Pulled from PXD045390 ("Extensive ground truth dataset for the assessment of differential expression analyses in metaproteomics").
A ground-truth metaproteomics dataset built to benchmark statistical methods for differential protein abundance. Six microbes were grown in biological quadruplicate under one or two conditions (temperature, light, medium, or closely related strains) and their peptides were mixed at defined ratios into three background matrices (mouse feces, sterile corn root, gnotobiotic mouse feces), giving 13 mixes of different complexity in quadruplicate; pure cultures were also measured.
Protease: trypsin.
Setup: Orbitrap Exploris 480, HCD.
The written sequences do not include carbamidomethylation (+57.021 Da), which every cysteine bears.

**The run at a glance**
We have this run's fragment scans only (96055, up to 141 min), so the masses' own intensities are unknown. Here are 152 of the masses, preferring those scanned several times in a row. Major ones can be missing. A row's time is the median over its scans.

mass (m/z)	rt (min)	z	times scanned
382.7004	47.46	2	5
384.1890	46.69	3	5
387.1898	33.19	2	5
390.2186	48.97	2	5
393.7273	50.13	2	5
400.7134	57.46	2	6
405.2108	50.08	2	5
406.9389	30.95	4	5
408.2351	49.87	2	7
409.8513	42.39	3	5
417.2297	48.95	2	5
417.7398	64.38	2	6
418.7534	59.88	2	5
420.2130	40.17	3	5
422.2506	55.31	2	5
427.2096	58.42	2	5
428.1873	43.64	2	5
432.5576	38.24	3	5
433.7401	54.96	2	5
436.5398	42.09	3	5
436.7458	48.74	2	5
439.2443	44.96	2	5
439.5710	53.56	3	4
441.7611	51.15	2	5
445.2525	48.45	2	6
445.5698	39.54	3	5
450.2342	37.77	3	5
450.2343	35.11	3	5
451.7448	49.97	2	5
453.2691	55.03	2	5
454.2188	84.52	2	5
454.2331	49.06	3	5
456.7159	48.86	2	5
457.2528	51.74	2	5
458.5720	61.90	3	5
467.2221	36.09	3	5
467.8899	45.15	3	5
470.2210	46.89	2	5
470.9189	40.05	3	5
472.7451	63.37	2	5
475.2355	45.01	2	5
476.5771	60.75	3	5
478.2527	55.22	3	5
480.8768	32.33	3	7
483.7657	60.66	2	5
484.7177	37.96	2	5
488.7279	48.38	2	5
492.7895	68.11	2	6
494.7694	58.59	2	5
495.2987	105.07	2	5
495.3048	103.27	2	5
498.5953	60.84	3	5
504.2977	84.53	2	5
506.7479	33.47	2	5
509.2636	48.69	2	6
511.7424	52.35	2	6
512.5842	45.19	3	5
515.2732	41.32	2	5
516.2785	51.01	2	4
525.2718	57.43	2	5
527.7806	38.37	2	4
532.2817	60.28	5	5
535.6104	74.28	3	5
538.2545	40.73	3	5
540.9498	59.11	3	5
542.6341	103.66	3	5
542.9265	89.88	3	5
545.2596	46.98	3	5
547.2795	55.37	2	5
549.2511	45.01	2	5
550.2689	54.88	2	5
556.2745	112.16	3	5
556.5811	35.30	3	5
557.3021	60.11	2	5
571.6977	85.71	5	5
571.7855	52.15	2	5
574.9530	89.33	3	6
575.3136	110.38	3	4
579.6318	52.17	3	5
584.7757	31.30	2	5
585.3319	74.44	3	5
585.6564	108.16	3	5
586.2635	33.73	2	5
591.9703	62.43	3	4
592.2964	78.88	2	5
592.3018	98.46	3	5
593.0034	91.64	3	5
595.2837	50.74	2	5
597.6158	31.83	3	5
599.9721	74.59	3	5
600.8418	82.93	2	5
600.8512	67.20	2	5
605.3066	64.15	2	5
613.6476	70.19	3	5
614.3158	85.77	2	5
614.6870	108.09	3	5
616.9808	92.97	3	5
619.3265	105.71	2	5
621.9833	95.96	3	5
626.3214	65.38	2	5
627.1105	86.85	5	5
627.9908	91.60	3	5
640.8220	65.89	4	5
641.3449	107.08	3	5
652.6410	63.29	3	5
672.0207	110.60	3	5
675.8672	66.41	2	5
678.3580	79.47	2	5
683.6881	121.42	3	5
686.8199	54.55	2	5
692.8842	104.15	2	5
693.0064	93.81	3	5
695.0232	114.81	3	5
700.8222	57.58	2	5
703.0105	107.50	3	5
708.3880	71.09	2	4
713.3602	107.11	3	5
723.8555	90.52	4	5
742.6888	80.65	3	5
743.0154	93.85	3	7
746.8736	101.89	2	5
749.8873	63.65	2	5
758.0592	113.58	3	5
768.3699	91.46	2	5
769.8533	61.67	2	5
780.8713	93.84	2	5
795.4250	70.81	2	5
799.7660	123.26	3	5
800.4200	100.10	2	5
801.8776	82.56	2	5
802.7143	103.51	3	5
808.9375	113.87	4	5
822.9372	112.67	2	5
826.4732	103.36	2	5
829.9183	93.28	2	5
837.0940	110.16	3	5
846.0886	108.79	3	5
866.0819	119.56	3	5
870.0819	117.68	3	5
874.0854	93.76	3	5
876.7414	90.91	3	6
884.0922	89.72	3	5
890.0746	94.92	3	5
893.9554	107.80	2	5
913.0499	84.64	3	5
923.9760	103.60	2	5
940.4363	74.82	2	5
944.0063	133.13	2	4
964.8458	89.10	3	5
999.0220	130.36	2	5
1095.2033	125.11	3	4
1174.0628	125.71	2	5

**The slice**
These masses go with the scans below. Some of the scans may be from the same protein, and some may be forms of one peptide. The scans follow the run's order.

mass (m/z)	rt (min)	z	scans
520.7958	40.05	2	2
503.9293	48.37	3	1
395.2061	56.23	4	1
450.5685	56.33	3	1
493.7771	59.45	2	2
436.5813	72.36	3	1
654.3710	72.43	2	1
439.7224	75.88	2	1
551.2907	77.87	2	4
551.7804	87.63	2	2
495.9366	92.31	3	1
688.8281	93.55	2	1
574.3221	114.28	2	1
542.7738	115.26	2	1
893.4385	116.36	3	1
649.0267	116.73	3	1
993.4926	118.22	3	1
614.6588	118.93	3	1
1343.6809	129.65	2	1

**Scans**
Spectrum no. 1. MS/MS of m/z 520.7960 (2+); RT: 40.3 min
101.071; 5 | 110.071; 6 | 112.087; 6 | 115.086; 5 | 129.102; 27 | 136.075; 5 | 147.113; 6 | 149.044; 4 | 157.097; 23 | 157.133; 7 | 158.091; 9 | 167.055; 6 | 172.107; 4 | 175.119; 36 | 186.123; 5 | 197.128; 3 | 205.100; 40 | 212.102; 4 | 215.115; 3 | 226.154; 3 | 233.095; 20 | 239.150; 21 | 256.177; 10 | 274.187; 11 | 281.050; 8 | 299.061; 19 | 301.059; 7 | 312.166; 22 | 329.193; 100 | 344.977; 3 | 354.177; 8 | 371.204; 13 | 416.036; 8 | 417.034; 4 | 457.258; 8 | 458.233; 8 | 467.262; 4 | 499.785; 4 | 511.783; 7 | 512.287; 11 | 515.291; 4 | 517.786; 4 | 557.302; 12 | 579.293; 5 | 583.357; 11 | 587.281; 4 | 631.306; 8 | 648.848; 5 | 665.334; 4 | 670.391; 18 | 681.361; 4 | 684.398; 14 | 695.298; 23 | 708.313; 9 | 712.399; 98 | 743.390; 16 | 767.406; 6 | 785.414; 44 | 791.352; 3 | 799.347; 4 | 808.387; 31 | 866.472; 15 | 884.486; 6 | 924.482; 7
Fragment matches: 175.12 [y1], 329.19 [y3], 458.23 [y4], 557.30 [y5], 670.39 [y6], 785.41 [y7], 256.18 [b2], 371.20 [b3], 583.36 [b5], 712.40 [b6], 866.47 [b8], 158.09 [y1-17], 215.12 [y2-17], 312.17 [y3-17], 767.41 [y7-18], 924.48 [y8-17], 239.15 [b2-17], 354.18 [b3-17], 467.26 [b4-17], 512.29 [precursor-17(2+)], 112.09 [R-17 immonium]
ID: VRDIVEPGR [99%]
From: SelT/selW/selH selenoprotein domain protein (RL0250, Q1MMR2, Rhizobium johnstonii)

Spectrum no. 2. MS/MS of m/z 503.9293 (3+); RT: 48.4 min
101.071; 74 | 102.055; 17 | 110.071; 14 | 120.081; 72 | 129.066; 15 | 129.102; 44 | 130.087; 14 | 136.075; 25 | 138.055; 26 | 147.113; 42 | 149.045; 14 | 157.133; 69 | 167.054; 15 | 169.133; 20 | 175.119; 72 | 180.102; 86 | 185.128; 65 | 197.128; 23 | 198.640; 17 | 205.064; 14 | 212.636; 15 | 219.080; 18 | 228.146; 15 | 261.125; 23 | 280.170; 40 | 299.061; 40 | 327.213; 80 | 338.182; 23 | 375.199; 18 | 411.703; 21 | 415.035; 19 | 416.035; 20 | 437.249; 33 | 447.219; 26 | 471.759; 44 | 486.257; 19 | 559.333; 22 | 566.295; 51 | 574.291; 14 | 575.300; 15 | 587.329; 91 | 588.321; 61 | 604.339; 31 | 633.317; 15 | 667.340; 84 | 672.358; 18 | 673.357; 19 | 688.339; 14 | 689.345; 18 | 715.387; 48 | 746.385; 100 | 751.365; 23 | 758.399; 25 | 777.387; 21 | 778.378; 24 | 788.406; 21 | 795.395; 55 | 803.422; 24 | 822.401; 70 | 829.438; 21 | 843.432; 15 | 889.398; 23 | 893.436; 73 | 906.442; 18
Fragment matches: 175.12 [y1], 338.18 [y2], 437.25 [y3], 566.30 [y4], 667.34 [y5], 795.40 [y6], 228.15 [b2], 327.21 [b3], 212.64 [b4(2+)], 587.33 [b5], 715.39 [b6], 777.39 [y6-18], 778.38 [y6-17], 906.44 [y7-17], 633.32 [y10-17(2+)], 559.33 [a5], 101.07 [Q immonium], 102.06 [E immonium], 136.08 [Y immonium]
ID: ARVPYQQTEVYR [99%]
From: Iron-regulated protein (RL0322, Q1MMJ0, Rhizobium johnstonii)
Likely co-fragmented peptide: KEIETAFNAQAER, charge 3, m/z 502.92; its peaks: 375.20 [y3], 574.29 [y5], 672.36 [b6], 688.34 [y6]

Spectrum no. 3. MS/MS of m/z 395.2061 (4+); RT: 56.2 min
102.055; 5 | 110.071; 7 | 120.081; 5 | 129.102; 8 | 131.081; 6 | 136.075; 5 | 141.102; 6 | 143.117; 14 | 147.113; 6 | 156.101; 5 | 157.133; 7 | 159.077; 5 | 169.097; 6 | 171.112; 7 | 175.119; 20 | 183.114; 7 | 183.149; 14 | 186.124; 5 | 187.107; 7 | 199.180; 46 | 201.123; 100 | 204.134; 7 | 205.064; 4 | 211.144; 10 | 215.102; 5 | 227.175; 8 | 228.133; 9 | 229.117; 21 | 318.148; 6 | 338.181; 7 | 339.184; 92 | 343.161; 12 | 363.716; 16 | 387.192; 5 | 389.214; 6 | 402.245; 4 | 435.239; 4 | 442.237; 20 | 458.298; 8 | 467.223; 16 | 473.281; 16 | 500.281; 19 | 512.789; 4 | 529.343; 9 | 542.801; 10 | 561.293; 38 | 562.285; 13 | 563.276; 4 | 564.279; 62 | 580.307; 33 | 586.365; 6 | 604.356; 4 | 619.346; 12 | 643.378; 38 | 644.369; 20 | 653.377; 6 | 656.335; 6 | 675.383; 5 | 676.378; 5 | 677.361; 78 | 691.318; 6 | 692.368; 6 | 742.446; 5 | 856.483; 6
Fragment matches: 175.12 [y1], 389.21 [y3], 561.29 [y10(2+)], 338.18 [y12(4+)], 229.12 [b2], 201.12 [a2], 102.06 [E immonium], 110.07 [H immonium]
ID: DIVEPGRDLGHVDR [90%]
From: SelT/selW/selH selenoprotein domain protein (RL0250, Q1MMR2, Rhizobium johnstonii)

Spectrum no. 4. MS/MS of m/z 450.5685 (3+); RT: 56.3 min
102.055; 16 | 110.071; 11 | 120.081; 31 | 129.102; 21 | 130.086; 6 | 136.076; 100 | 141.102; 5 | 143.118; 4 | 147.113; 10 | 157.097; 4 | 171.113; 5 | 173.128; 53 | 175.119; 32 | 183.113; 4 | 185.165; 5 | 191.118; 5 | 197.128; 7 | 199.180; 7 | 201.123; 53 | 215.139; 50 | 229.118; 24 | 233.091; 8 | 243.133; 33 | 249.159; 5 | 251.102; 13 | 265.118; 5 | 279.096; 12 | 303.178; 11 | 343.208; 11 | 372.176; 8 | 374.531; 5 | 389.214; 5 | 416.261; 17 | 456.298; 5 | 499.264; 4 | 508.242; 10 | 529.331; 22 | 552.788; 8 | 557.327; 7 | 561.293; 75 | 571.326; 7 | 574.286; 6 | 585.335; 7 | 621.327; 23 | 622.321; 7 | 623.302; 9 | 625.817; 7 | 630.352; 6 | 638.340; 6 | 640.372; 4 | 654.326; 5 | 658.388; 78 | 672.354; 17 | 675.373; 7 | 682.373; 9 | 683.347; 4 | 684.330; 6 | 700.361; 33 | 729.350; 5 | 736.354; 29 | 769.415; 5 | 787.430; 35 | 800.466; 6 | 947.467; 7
Relative to scan 3, this peptide measures about 228.11 Da lighter. Recurring here: scan 3's y1, y3 and y10(2+).
Fragment matches: 175.12 [y1], 389.21 [y3], 561.29 [y10(2+)], 374.53 [y10(3+)], 625.82 [y11(2+)], 229.12 [b2], 654.33 [b6], 201.12 [a2], 102.06 [E immonium], 110.07 [H immonium]
ID: VEPGRDLGHVDR [65%]; or other [35%]
From: SelT/selW/selH selenoprotein domain protein (RL0250, Q1MMR2, Rhizobium johnstonii), if the peptide is right

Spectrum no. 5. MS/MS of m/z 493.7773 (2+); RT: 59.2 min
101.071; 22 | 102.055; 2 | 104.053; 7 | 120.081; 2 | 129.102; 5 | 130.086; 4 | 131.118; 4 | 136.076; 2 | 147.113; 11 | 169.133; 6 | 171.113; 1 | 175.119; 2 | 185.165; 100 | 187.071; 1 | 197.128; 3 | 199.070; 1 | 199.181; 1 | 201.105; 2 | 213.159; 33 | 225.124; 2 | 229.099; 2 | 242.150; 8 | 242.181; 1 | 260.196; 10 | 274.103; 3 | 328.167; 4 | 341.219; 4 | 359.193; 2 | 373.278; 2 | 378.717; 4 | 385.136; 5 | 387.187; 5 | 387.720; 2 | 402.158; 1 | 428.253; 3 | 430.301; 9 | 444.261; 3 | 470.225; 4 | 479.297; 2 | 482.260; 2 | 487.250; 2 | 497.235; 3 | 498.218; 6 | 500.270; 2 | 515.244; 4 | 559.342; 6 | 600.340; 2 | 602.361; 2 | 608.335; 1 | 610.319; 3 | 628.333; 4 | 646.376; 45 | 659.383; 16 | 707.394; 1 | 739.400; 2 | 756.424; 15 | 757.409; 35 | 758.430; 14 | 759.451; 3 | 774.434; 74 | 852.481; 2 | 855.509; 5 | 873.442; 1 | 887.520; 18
Fragment matches: 147.11 [y1], 260.20 [y2], 373.28 [y3], 430.30 [y4], 602.36 [y6], 659.38 [y7], 758.43 [y8], 129.10 [y1-18], 130.09 [y1-17]
ID: DIVGDGGIIK [90%]
From: peptidylprolyl isomerase (CHLRE_09g398067v5, A0A2K3DES1, Chlamydomonas reinhardtii)

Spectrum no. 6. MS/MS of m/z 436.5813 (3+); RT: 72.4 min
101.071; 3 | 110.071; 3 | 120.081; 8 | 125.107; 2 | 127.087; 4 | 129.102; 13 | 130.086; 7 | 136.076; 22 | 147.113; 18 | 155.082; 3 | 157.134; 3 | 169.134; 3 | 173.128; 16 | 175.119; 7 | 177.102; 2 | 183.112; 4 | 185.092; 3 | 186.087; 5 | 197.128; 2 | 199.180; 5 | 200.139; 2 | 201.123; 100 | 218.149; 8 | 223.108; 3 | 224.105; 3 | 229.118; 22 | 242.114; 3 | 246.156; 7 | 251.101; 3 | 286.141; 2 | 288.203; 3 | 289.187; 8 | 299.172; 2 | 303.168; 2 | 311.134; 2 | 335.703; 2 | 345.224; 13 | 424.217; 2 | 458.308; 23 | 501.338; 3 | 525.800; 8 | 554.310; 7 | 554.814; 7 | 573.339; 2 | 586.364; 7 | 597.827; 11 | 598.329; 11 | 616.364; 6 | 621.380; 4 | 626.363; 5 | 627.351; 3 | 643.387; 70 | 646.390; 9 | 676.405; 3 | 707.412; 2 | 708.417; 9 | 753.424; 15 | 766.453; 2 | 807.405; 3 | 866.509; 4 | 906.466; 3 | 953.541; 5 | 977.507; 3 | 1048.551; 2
Fragment matches: 147.11 [y1], 218.15 [y2], 289.19 [y3], 501.34 [y5], 616.36 [y6], 753.42 [y7], 866.51 [y8], 953.54 [y9], 525.80 [y10(2+)], 554.31 [y11(2+)], 597.83 [y12(2+)], 201.12 [b2], 807.41 [b8], 129.10 [y1-18], 130.09 [y1-17], 200.14 [y2-18], 183.11 [b2-18], 424.22 [b5-18], 173.13 [a2], 127.09 [int(GP-28)], 155.08 [int(GP)], 185.09 [int(PS)], 224.11 [int(SGP-18)], 242.11 [int(SGP)], 110.07 [H immonium], 554.81 [y11(2+) isotope], 598.33 [y12(2+) isotope]
ID: LSGPSLHDLVAAK [99%]
From: Iron-regulated protein (RL0322, Q1MMJ0, Rhizobium johnstonii)
Likely co-fragmented peptide: DLGQLVAR, charge 2, m/z 436.25; its peaks: 175.12 [y1], 229.12 [b2], 246.16 [y2], 286.14 [b3], 345.22 [y3], 458.31 [y4], 586.36 [y5], 643.39 [y6]

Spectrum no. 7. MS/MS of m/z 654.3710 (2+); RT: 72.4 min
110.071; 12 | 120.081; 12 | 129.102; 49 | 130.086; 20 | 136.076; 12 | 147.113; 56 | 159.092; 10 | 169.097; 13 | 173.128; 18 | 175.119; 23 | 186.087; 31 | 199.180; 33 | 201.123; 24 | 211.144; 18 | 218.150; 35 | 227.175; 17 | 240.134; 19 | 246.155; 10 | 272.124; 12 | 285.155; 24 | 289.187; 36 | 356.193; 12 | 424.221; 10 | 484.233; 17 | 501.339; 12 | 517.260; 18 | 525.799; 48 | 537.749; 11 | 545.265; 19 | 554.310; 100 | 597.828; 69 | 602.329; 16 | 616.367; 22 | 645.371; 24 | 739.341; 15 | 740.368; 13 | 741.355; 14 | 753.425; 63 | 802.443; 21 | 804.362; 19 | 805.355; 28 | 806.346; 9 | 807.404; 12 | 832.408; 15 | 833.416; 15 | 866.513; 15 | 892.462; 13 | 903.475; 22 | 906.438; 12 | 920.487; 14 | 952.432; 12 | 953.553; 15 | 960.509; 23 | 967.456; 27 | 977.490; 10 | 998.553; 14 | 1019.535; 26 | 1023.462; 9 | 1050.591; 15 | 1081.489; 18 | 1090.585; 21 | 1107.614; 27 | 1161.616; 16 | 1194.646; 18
Same neutral mass as scan 6, at another charge and at about the same time. Recurring here: scan 6's y3, y5, y6, y7, y8, y10(2+), y11(2+) and y12(2+).
Fragment matches: 147.11 [y1], 218.15 [y2], 289.19 [y3], 501.34 [y5], 616.37 [y6], 753.43 [y7], 866.51 [y8], 1050.59 [y10], 525.80 [y10(2+)], 1107.61 [y11], 554.31 [y11(2+)], 1194.65 [y12], 597.83 [y12(2+)], 201.12 [b2], 807.40 [b8], 920.49 [b9], 1090.59 [b11], 1161.62 [b12], 129.10 [y1-18], 130.09 [y1-17], 240.13 [b3-18], 424.22 [b5-18], 173.13 [a2], 110.07 [H immonium]
ID: LSGPSLHDLVAAK [99%]
From: Iron-regulated protein (RL0322, Q1MMJ0, Rhizobium johnstonii)

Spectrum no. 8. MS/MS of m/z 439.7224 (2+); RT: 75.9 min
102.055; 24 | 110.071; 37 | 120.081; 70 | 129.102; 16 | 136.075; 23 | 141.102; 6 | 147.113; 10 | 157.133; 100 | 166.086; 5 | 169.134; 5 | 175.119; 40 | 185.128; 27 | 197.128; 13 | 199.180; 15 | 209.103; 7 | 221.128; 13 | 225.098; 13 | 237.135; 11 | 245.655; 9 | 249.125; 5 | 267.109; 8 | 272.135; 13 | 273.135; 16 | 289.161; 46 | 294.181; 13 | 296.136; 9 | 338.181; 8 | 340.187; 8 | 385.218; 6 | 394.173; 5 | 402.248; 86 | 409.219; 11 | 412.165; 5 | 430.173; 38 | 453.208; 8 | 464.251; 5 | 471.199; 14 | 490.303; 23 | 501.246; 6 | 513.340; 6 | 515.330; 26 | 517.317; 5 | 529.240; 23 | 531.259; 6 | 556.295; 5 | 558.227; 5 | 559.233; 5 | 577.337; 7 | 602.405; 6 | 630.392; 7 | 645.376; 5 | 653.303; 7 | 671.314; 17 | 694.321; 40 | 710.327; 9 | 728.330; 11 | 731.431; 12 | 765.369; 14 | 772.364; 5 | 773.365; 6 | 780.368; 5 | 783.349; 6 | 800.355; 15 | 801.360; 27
Fragment matches: no assignments
ID: none found
Part of the spectrum fits: LSHAFDELLNR, charge 3, m/z 438.90; its peaks: 175.12 [y1], 289.16 [y2], 338.18 [b3], 402.25 [y3], 409.22 [b4], 515.33 [y4], 671.31 [b6], 800.36 [b7]

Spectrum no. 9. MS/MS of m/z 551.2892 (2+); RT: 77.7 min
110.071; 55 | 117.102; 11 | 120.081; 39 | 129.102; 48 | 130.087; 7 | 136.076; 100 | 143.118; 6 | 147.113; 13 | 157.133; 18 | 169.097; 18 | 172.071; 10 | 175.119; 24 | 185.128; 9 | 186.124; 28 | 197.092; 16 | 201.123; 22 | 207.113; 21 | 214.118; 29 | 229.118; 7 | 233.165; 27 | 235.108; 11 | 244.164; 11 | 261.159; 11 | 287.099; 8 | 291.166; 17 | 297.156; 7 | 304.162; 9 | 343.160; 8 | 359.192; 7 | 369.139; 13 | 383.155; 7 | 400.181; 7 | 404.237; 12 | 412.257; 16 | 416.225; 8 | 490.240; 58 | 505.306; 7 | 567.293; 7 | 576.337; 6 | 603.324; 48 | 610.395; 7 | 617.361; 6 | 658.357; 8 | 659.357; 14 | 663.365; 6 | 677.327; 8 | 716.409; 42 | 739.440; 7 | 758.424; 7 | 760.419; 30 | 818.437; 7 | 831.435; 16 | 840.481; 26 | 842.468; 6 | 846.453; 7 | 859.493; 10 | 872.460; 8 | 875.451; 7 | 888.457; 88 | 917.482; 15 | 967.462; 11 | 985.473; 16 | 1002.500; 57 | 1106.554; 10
Fragment matches: 175.12 [y1], 304.16 [y2], 490.24 [y3], 603.32 [y4], 716.41 [y5], 831.44 [y6], 416.23 [y6(2+)], 888.46 [y7], 1002.50 [y8], 214.12 [b2], 985.47 [y8-17], 197.09 [b2-17], 369.14 [b4-17], 186.12 [a2], 287.10 [int(NGD)], 400.18 [int(NGDL)]
ID: VNGDLIWER [99%]
From: SelT/selW/selH selenoprotein domain protein (RL0250, Q1MMR2, Rhizobium johnstonii)

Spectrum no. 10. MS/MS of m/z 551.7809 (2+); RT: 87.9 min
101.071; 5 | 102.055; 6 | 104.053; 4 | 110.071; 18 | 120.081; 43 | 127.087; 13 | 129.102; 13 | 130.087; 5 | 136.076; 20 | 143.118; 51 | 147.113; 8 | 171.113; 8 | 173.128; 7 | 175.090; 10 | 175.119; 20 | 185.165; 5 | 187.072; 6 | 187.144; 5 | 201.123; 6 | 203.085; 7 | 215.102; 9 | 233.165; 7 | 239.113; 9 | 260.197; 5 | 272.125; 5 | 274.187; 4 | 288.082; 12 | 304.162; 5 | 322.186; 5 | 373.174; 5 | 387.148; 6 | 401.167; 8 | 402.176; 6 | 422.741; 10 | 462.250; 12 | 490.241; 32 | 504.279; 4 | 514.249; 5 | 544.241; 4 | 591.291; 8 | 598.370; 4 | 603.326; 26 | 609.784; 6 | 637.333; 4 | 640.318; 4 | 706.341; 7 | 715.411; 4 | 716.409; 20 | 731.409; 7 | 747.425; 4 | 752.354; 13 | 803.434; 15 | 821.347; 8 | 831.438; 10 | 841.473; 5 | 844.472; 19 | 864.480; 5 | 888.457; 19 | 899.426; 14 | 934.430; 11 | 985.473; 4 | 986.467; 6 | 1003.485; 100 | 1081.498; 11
Relative to scan 9, the neutral mass is about 0.98 Da heavier. Recurring here: that scan's y1, y2, y3, y4, y5, y6 and y7. Moved by the same mass: that scan's b2 to 215.10, y8 to 1003.49.
Fragment matches: 175.12 [y1], 304.16 [y2], 490.24 [y3], 603.33 [y4], 716.41 [y5], 831.44 [y6], 888.46 [y7], 1003.49 [y8], 215.10 [b2], 272.13 [b3], 387.15 [b4], 985.47 [y8-18], 986.47 [y8-17], 288.08 [int(N[Deamidated]GD)], 401.17 [int(N[Deamidated]GDL)], 102.06 [E immonium]
ID: VN[Deamidated]GDLIWER [99%]
From: SelT/selW/selH selenoprotein domain protein (RL0250, Q1MMR2, Rhizobium johnstonii)

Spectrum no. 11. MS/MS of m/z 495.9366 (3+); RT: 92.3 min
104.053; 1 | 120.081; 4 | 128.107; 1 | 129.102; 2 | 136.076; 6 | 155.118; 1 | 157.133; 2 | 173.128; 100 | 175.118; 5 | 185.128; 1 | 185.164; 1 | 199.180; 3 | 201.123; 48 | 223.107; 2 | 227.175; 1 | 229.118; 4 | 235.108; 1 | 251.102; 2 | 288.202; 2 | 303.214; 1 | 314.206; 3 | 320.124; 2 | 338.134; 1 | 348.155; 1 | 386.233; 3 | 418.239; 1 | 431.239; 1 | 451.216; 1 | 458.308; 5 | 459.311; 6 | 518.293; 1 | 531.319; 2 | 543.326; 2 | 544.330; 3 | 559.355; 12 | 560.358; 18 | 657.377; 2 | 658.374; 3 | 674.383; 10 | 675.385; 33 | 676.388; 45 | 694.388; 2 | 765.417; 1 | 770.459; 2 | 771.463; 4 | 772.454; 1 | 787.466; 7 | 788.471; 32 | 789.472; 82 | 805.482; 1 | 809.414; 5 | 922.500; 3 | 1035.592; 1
Fragment matches: 303.21 [y2], 418.24 [y3], 531.32 [y4], 694.39 [y5], 809.41 [y6], 922.50 [y7], 1035.59 [y8], 518.29 [y8(2+)], 201.12 [b2], 451.22 [b4], 129.10 [y1-18], 173.13 [a2], 199.18 [int(LL-28)], 223.11 [int(SY-28)], 227.18 [int(LL)], 229.12 [int(LD)], 251.10 [int(SY)], 320.12 [int(SSY-18)], 338.13 [int(SSY)], 136.08 [Y immonium]
ID: LSSYLLDYIDRK [99%]
From: GDP-mannose pyrophosphatase (nudF, Q1MIX2, Rhizobium johnstonii)

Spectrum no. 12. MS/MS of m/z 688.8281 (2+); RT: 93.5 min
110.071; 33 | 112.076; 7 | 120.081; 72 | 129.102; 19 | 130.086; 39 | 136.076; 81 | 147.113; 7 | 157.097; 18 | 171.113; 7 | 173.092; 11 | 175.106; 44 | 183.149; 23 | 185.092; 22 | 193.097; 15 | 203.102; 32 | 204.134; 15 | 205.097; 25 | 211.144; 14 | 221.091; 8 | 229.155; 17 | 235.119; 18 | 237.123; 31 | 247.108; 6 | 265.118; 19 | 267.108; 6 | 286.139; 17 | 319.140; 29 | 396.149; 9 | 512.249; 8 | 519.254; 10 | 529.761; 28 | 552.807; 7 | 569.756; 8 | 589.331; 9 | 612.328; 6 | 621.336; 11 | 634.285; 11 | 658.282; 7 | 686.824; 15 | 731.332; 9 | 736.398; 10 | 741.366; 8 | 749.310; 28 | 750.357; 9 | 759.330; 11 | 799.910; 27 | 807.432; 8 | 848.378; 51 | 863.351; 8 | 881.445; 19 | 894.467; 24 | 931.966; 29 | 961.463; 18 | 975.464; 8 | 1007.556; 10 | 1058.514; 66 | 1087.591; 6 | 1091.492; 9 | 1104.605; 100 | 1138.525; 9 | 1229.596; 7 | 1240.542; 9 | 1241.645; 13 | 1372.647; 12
Fragment matches: 147.11 [y1], 204.13 [y2], 519.25 [y4], 634.29 [y5], 749.31 [y6], 848.38 [y7], 961.46 [y8], 1058.51 [y9], 529.76 [y9(2+)], 205.10 [b2], 319.14 [b3], 129.10 [y1-18], 130.09 [y1-17], 512.25 [b5-17], 120.08 [F immonium]
ID: FGNPIVDDWEGK [99%]
From: Iron-regulated protein (RL0322, Q1MMJ0, Rhizobium johnstonii)
Likely co-fragmented peptide: TTTYVEEHPLSAFAETLR, charge 3, m/z 689.01; its peaks: 203.10 [b2], 589.33 [y5], 736.40 [y6], 807.43 [y7], 894.47 [y8], 1007.56 [y9], 1104.61 [y10]

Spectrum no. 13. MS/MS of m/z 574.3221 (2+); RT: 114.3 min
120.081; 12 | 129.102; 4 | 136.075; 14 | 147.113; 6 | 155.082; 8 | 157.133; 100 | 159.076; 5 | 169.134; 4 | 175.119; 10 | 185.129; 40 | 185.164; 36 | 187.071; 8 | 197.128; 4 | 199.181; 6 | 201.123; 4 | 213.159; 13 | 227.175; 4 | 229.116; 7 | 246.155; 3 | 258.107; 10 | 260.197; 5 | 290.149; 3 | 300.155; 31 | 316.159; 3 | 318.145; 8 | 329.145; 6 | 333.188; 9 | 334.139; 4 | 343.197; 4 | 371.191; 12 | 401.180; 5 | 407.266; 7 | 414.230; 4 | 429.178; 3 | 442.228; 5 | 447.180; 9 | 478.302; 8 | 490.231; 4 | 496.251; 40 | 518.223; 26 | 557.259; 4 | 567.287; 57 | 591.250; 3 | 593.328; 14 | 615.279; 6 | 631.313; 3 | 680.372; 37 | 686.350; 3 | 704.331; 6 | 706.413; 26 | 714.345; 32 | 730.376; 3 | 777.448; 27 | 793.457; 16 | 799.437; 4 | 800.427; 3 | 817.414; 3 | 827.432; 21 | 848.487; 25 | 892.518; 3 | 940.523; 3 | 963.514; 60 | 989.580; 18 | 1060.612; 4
Fragment matches: 147.11 [y1], 260.20 [y2], 407.27 [y3], 478.30 [y4], 593.33 [y5], 706.41 [y6], 777.45 [y7], 848.49 [y8], 963.51 [y9], 185.13 [b2], 300.16 [b3], 371.19 [b4], 442.23 [b5], 129.10 [y1-18], 157.13 [a2], 343.20 [a4], 159.08 [int(DA-28)], 187.07 [int(DA)], 201.12 [int(LD-28)], 229.12 [int(LD)], 258.11 [int(DAA)], 334.14 [int(DAF)], 120.08 [F immonium]
ID: ALDAAIDAFLK [99%]
From: Iron-regulated protein (RL0322, Q1MMJ0, Rhizobium johnstonii)

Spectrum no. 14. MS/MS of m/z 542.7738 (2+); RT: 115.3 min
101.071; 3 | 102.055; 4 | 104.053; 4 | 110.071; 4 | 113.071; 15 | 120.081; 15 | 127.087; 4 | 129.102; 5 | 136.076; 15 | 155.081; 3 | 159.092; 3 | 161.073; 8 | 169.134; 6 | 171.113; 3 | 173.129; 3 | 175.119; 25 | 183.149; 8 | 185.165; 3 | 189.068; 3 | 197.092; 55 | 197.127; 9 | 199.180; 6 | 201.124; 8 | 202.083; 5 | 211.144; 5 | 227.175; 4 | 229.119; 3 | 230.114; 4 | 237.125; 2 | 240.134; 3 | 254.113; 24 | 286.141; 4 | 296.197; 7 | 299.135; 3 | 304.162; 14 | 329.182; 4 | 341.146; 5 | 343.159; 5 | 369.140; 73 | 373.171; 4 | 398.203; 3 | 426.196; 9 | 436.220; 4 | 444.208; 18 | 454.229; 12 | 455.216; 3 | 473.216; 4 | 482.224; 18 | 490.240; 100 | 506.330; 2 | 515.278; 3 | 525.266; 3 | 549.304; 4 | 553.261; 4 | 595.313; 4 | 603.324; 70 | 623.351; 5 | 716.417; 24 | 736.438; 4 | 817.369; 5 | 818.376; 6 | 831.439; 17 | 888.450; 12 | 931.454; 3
Compared with scan 9, the neutral mass is about 17.03 Da lighter. The peaks in common include scan 9's y1, y2, y3, y4, y6 and y7. Shifted by that mass: that scan's b2 to 197.09.
Fragment matches: 175.12 [y1], 304.16 [y2], 490.24 [y3], 603.32 [y4], 831.44 [y6], 888.45 [y7], 197.09 [b2], 254.11 [b3], 369.14 [b4], 482.22 [b5], 595.31 [b6], 473.22 [y3-17], 436.22 [y7-17(2+)], 341.15 [a4], 454.23 [a5], 199.18 [int(LI-28)], 201.12 [int(DL-28)], 227.18 [int(LI)], 229.12 [int(DL)], 286.14 [int(GDL)], 102.06 [E immonium], 159.09 [W immonium]
ID: VN[Ammonia-loss]GDLIWER [75%]; or other [25%]
From: SelT/selW/selH selenoprotein domain protein (RL0250, Q1MMR2, Rhizobium johnstonii), if the peptide is right

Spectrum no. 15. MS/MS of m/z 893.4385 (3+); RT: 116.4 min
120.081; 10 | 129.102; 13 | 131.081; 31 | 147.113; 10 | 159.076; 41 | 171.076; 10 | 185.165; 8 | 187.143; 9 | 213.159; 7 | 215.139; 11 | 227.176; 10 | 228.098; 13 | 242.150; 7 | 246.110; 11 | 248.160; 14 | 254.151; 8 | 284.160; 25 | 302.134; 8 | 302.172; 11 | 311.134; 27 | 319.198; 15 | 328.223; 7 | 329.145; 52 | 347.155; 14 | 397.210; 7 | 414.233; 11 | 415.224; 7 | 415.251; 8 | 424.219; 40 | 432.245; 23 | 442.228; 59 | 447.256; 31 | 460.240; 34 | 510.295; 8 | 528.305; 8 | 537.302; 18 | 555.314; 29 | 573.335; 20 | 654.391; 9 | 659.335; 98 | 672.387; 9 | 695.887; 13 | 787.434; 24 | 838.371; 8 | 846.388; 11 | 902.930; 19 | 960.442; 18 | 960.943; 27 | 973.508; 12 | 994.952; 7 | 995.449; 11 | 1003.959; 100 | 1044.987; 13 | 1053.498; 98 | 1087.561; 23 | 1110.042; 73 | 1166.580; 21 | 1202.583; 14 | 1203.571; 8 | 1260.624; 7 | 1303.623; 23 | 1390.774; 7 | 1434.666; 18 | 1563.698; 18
Fragment matches: 147.11 [y1], 248.16 [y2], 319.20 [y3], 447.26 [y5], 659.34 [y7], 787.43 [y8], 973.51 [y9], 1087.56 [y10], 1202.58 [y11], 1303.62 [y12], 1434.67 [y13], 1563.70 [y14], 846.39 [y15(2+)], 902.93 [y16(2+)], 960.44 [y17(2+)], 1003.96 [y18(2+)], 1053.50 [y19(2+)], 1110.04 [y20(2+)], 1166.58 [y21(2+)], 1260.62 [y23(2+)], 159.08 [b2], 246.11 [b3], 347.16 [b4], 460.24 [b5], 672.39 [b7], 129.10 [y1-18], 302.17 [y3-17], 994.95 [y18-18(2+)], 995.45 [y18-17(2+)], 1044.99 [y19-17(2+)], 228.10 [b3-18], 329.15 [b4-18], 442.23 [b5-18], 555.31 [b6-18], 654.39 [b7-18], 131.08 [a2], 432.25 [a5], 185.17 [int(LV-28)], 187.14 [int(TL-28)], 213.16 [int(LV)], 215.14 [int(TL)], 227.18 [int(LL)], 242.15 [int(LQ)], 302.13 [int(VSD)], 328.22 [int(TLL)], 960.94 [y17(2+) isotope]
ID: SASTLLVSDLQEMTDNWKPDGAATK [99%]
From: Iron-regulated protein (RL0322, Q1MMJ0, Rhizobium johnstonii)

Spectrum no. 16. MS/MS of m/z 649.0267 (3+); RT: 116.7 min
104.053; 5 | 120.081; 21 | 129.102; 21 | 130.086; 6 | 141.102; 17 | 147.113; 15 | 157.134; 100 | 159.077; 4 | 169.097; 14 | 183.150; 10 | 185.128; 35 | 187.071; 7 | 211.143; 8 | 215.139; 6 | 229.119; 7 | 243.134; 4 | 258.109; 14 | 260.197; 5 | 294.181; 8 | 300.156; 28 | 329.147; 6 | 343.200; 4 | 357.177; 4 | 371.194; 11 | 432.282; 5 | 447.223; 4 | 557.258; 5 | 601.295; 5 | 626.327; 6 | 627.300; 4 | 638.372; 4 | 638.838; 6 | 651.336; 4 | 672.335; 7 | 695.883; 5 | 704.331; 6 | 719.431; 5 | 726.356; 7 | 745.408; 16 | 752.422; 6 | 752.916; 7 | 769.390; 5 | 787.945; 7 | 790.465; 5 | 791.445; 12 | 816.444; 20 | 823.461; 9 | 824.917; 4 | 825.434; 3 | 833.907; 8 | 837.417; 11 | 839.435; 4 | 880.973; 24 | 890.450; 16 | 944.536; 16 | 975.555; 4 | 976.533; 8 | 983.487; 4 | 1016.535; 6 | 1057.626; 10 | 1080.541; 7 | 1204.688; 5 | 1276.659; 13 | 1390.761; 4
Against scan 13, the neutral mass is about 797.43 Da heavier. Recurring here: scan 13's b2, b3, b4, y1 and y2. Shifted by that mass: scan 13's y3 to 1204.69 (y11 here), y5 to 1390.76 (y13 here).
Fragment matches: 147.11 [y1], 260.20 [y2], 432.28 [y4], 745.41 [y7], 816.44 [y8], 944.54 [y9], 1057.63 [y10], 1204.69 [y11], 638.37 [y12(2+)], 1390.76 [y13], 695.88 [y13(2+)], 752.42 [y14(2+)], 787.95 [y15(2+)], 823.46 [y16(2+)], 880.97 [y17(2+)], 185.13 [b2], 300.16 [b3], 371.19 [b4], 129.10 [y1-18], 130.09 [y1-17], 157.13 [a2], 343.20 [a4], 159.08 [int(DA-28)], 187.07 [int(DA)], 215.14 [int(TL)], 229.12 [int(LD)], 258.11 [int(DAA)], 447.22 [int(IDAF)], 120.08 [F immonium], 752.92 [y14(2+) isotope]
ID: ALDAAIDAFLKAPTDATLK [99%]
From: Iron-regulated protein (RL0322, Q1MMJ0, Rhizobium johnstonii)
Likely co-fragmented peptide: APLENFPVDKWDEIFK, charge 3, m/z 650.00; its peaks: 169.10 [b2], 294.18 [y2], 651.34 [y5], 672.34 [b6], 769.39 [b7], 837.42 [y6], 983.49 [b9], 1080.54 [y8], 1276.66 [y10]

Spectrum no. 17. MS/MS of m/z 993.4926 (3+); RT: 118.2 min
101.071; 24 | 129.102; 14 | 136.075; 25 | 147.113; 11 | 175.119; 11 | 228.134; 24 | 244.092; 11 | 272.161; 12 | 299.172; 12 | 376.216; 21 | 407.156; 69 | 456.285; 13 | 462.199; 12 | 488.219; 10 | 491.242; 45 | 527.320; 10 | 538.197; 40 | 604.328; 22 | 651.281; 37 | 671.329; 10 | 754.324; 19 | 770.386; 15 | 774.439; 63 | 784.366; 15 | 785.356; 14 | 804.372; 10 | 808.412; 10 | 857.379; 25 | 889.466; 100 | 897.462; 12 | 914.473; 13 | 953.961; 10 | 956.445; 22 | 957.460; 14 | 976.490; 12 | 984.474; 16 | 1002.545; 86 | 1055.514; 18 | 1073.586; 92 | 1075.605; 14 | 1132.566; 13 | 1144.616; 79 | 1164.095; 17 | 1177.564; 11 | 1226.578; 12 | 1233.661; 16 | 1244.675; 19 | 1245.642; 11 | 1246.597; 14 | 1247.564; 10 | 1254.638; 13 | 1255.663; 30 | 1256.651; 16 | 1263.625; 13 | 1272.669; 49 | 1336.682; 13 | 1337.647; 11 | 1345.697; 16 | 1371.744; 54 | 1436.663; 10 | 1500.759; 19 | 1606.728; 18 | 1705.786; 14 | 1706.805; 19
Fragment matches: 147.11 [y1], 376.22 [y3], 491.24 [y4], 604.33 [y5], 774.44 [y7], 889.47 [y8], 1002.55 [y9], 1073.59 [y10], 1144.62 [y11], 1272.67 [y12], 1371.74 [y13], 1164.10 [y23(2+)], 407.16 [b3], 538.20 [b4], 651.28 [b5], 754.32 [b14(2+)], 1606.73 [b15], 1705.79 [b16], 129.10 [y1-18], 1255.66 [y12-17], 228.13 [int(VQ)], 244.09 [int(DQ)], 299.17 [int(VQA)], 488.22 [int(DQMI)], 101.07 [Q immonium], 136.08 [Y immonium]
ID: YDQMIGEGNKEGNAVVQAAIDGLIDQTK selected as M+1 [99%]
From: Iron-regulated protein (RL0322, Q1MMJ0, Rhizobium johnstonii)

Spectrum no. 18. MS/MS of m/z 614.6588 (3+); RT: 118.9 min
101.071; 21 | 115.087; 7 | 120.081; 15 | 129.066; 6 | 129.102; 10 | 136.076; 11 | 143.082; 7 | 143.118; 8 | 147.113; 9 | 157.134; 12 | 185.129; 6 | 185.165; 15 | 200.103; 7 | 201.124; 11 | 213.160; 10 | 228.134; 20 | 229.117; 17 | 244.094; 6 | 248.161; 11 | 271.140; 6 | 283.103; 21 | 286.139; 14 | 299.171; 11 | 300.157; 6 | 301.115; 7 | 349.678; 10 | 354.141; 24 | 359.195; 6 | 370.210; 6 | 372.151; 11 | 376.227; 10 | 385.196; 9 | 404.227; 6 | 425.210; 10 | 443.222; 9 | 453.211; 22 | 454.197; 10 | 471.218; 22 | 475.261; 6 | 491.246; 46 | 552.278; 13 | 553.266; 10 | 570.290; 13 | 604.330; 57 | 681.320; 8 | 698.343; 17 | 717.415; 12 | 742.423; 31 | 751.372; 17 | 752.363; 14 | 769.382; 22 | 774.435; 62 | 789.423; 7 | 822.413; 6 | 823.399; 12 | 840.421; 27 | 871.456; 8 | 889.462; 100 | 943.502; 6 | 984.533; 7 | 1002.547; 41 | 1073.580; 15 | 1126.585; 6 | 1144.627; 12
Fragment matches: 147.11 [y1], 248.16 [y2], 491.25 [y4], 604.33 [y5], 717.42 [y6], 774.44 [y7], 889.46 [y8], 1002.55 [y9], 1073.58 [y10], 1144.63 [y11], 301.12 [b3], 372.15 [b4], 471.22 [b5], 570.29 [b6], 698.34 [b7], 769.38 [b8], 840.42 [b9], 129.10 [y1-18], 359.20 [y3-17], 871.46 [y8-18], 984.53 [y9-18], 283.10 [b3-18], 354.14 [b4-18], 453.21 [b5-18], 454.20 [b5-17], 552.28 [b6-18], 553.27 [b6-17], 681.32 [b7-17], 751.37 [b8-18], 752.36 [b8-17], 822.41 [b9-18], 823.40 [b9-17], 443.22 [a5], 115.09 [int(AA-28)], 143.08 [int(AA)], 157.13 [int(AI-28)], 185.13 [int(AI)], 200.10 [int(QA)], 201.12 [int(ID-28)], 228.13 [int(VQ)], 229.12 [int(ID)], 244.09 [int(DQ)], 271.14 [int(QAA)], 286.14 [int(IDG)], 299.17 [int(VQA)], 300.16 [int(AID)], 370.21 [int(VQAA)], 101.07 [Q immonium]
ID: EGNAVVQAAIDGLIDQTK [99%]
From: Iron-regulated protein (RL0322, Q1MMJ0, Rhizobium johnstonii)

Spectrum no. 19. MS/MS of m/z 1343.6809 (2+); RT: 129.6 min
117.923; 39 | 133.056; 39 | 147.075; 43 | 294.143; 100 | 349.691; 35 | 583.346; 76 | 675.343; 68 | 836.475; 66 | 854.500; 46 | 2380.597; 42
Fragment matches: 147.08 [y1], 294.14 [y2], 675.34 [y6], 583.35 [b6], 854.50 [b9], 836.48 [b9-18]
ID: VIAALDLGTVQLEGSDSLDNPNAVFQ [60%]; or other [40%]
From: Iron-regulated protein (RL0322, Q1MMJ0, Rhizobium johnstonii), if the peptide is right

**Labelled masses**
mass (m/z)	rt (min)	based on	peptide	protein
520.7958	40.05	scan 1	VRDIVEPGR	SelT/selW/selH selenoprotein domain protein (Q1MMR2)
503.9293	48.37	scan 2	ARVPYQQTEVYR	Iron-regulated protein (Q1MMJ0)
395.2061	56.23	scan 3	DIVEPGRDLGHVDR	SelT/selW/selH selenoprotein domain protein (Q1MMR2)
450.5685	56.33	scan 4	VEPGRDLGHVDR (uncertain)	SelT/selW/selH selenoprotein domain protein (Q1MMR2), if the peptide is right
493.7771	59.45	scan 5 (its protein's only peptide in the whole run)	DIVGDGGIIK	peptidylprolyl isomerase (A0A2K3DES1) (rests on one peptide)
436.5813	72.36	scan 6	LSGPSLHDLVAAK	Iron-regulated protein (Q1MMJ0)
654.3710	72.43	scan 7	LSGPSLHDLVAAK	Iron-regulated protein (Q1MMJ0)
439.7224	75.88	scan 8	unassigned	-
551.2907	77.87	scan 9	VNGDLIWER	SelT/selW/selH selenoprotein domain protein (Q1MMR2)
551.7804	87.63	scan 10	VN[Deamidated]GDLIWER	SelT/selW/selH selenoprotein domain protein (Q1MMR2)
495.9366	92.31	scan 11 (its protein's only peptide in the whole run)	LSSYLLDYIDRK	nudF (rests on one peptide)
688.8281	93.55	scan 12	FGNPIVDDWEGK	Iron-regulated protein (Q1MMJ0)
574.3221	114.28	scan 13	ALDAAIDAFLK	Iron-regulated protein (Q1MMJ0)
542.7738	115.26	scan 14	VN[Ammonia-loss]GDLIWER (uncertain)	SelT/selW/selH selenoprotein domain protein (Q1MMR2), if the peptide is right
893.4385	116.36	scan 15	SASTLLVSDLQEMTDNWKPDGAATK	Iron-regulated protein (Q1MMJ0)
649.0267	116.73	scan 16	ALDAAIDAFLKAPTDATLK	Iron-regulated protein (Q1MMJ0)
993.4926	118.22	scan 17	YDQMIGEGNKEGNAVVQAAIDGLIDQTK selected as M+1	Iron-regulated protein (Q1MMJ0)
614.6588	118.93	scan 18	EGNAVVQAAIDGLIDQTK	Iron-regulated protein (Q1MMJ0)
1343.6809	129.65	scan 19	VIAALDLGTVQLEGSDSLDNPNAVFQ (uncertain)	Iron-regulated protein (Q1MMJ0), if the peptide is right

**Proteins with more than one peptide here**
- Scans 1, 3, 9 and 10: 3 peptides of SelT/selW/selH selenoprotein domain protein (RL0250, Q1MMR2, Rhizobium johnstonii). These scans cover residues 76-84 and 100-115 of its 120 residues. Scans 4 and 14 may belong here too.
- Scans 2, 6, 7, 12, 13, 15, 16, 17 and 18: 8 peptides of Iron-regulated protein (RL0322, Q1MMJ0, Rhizobium johnstonii). These scans cover residues 53-71, 80-103, 222-246, 323-335 and 367-394 of its 424 residues. Scan 19 may belong here too.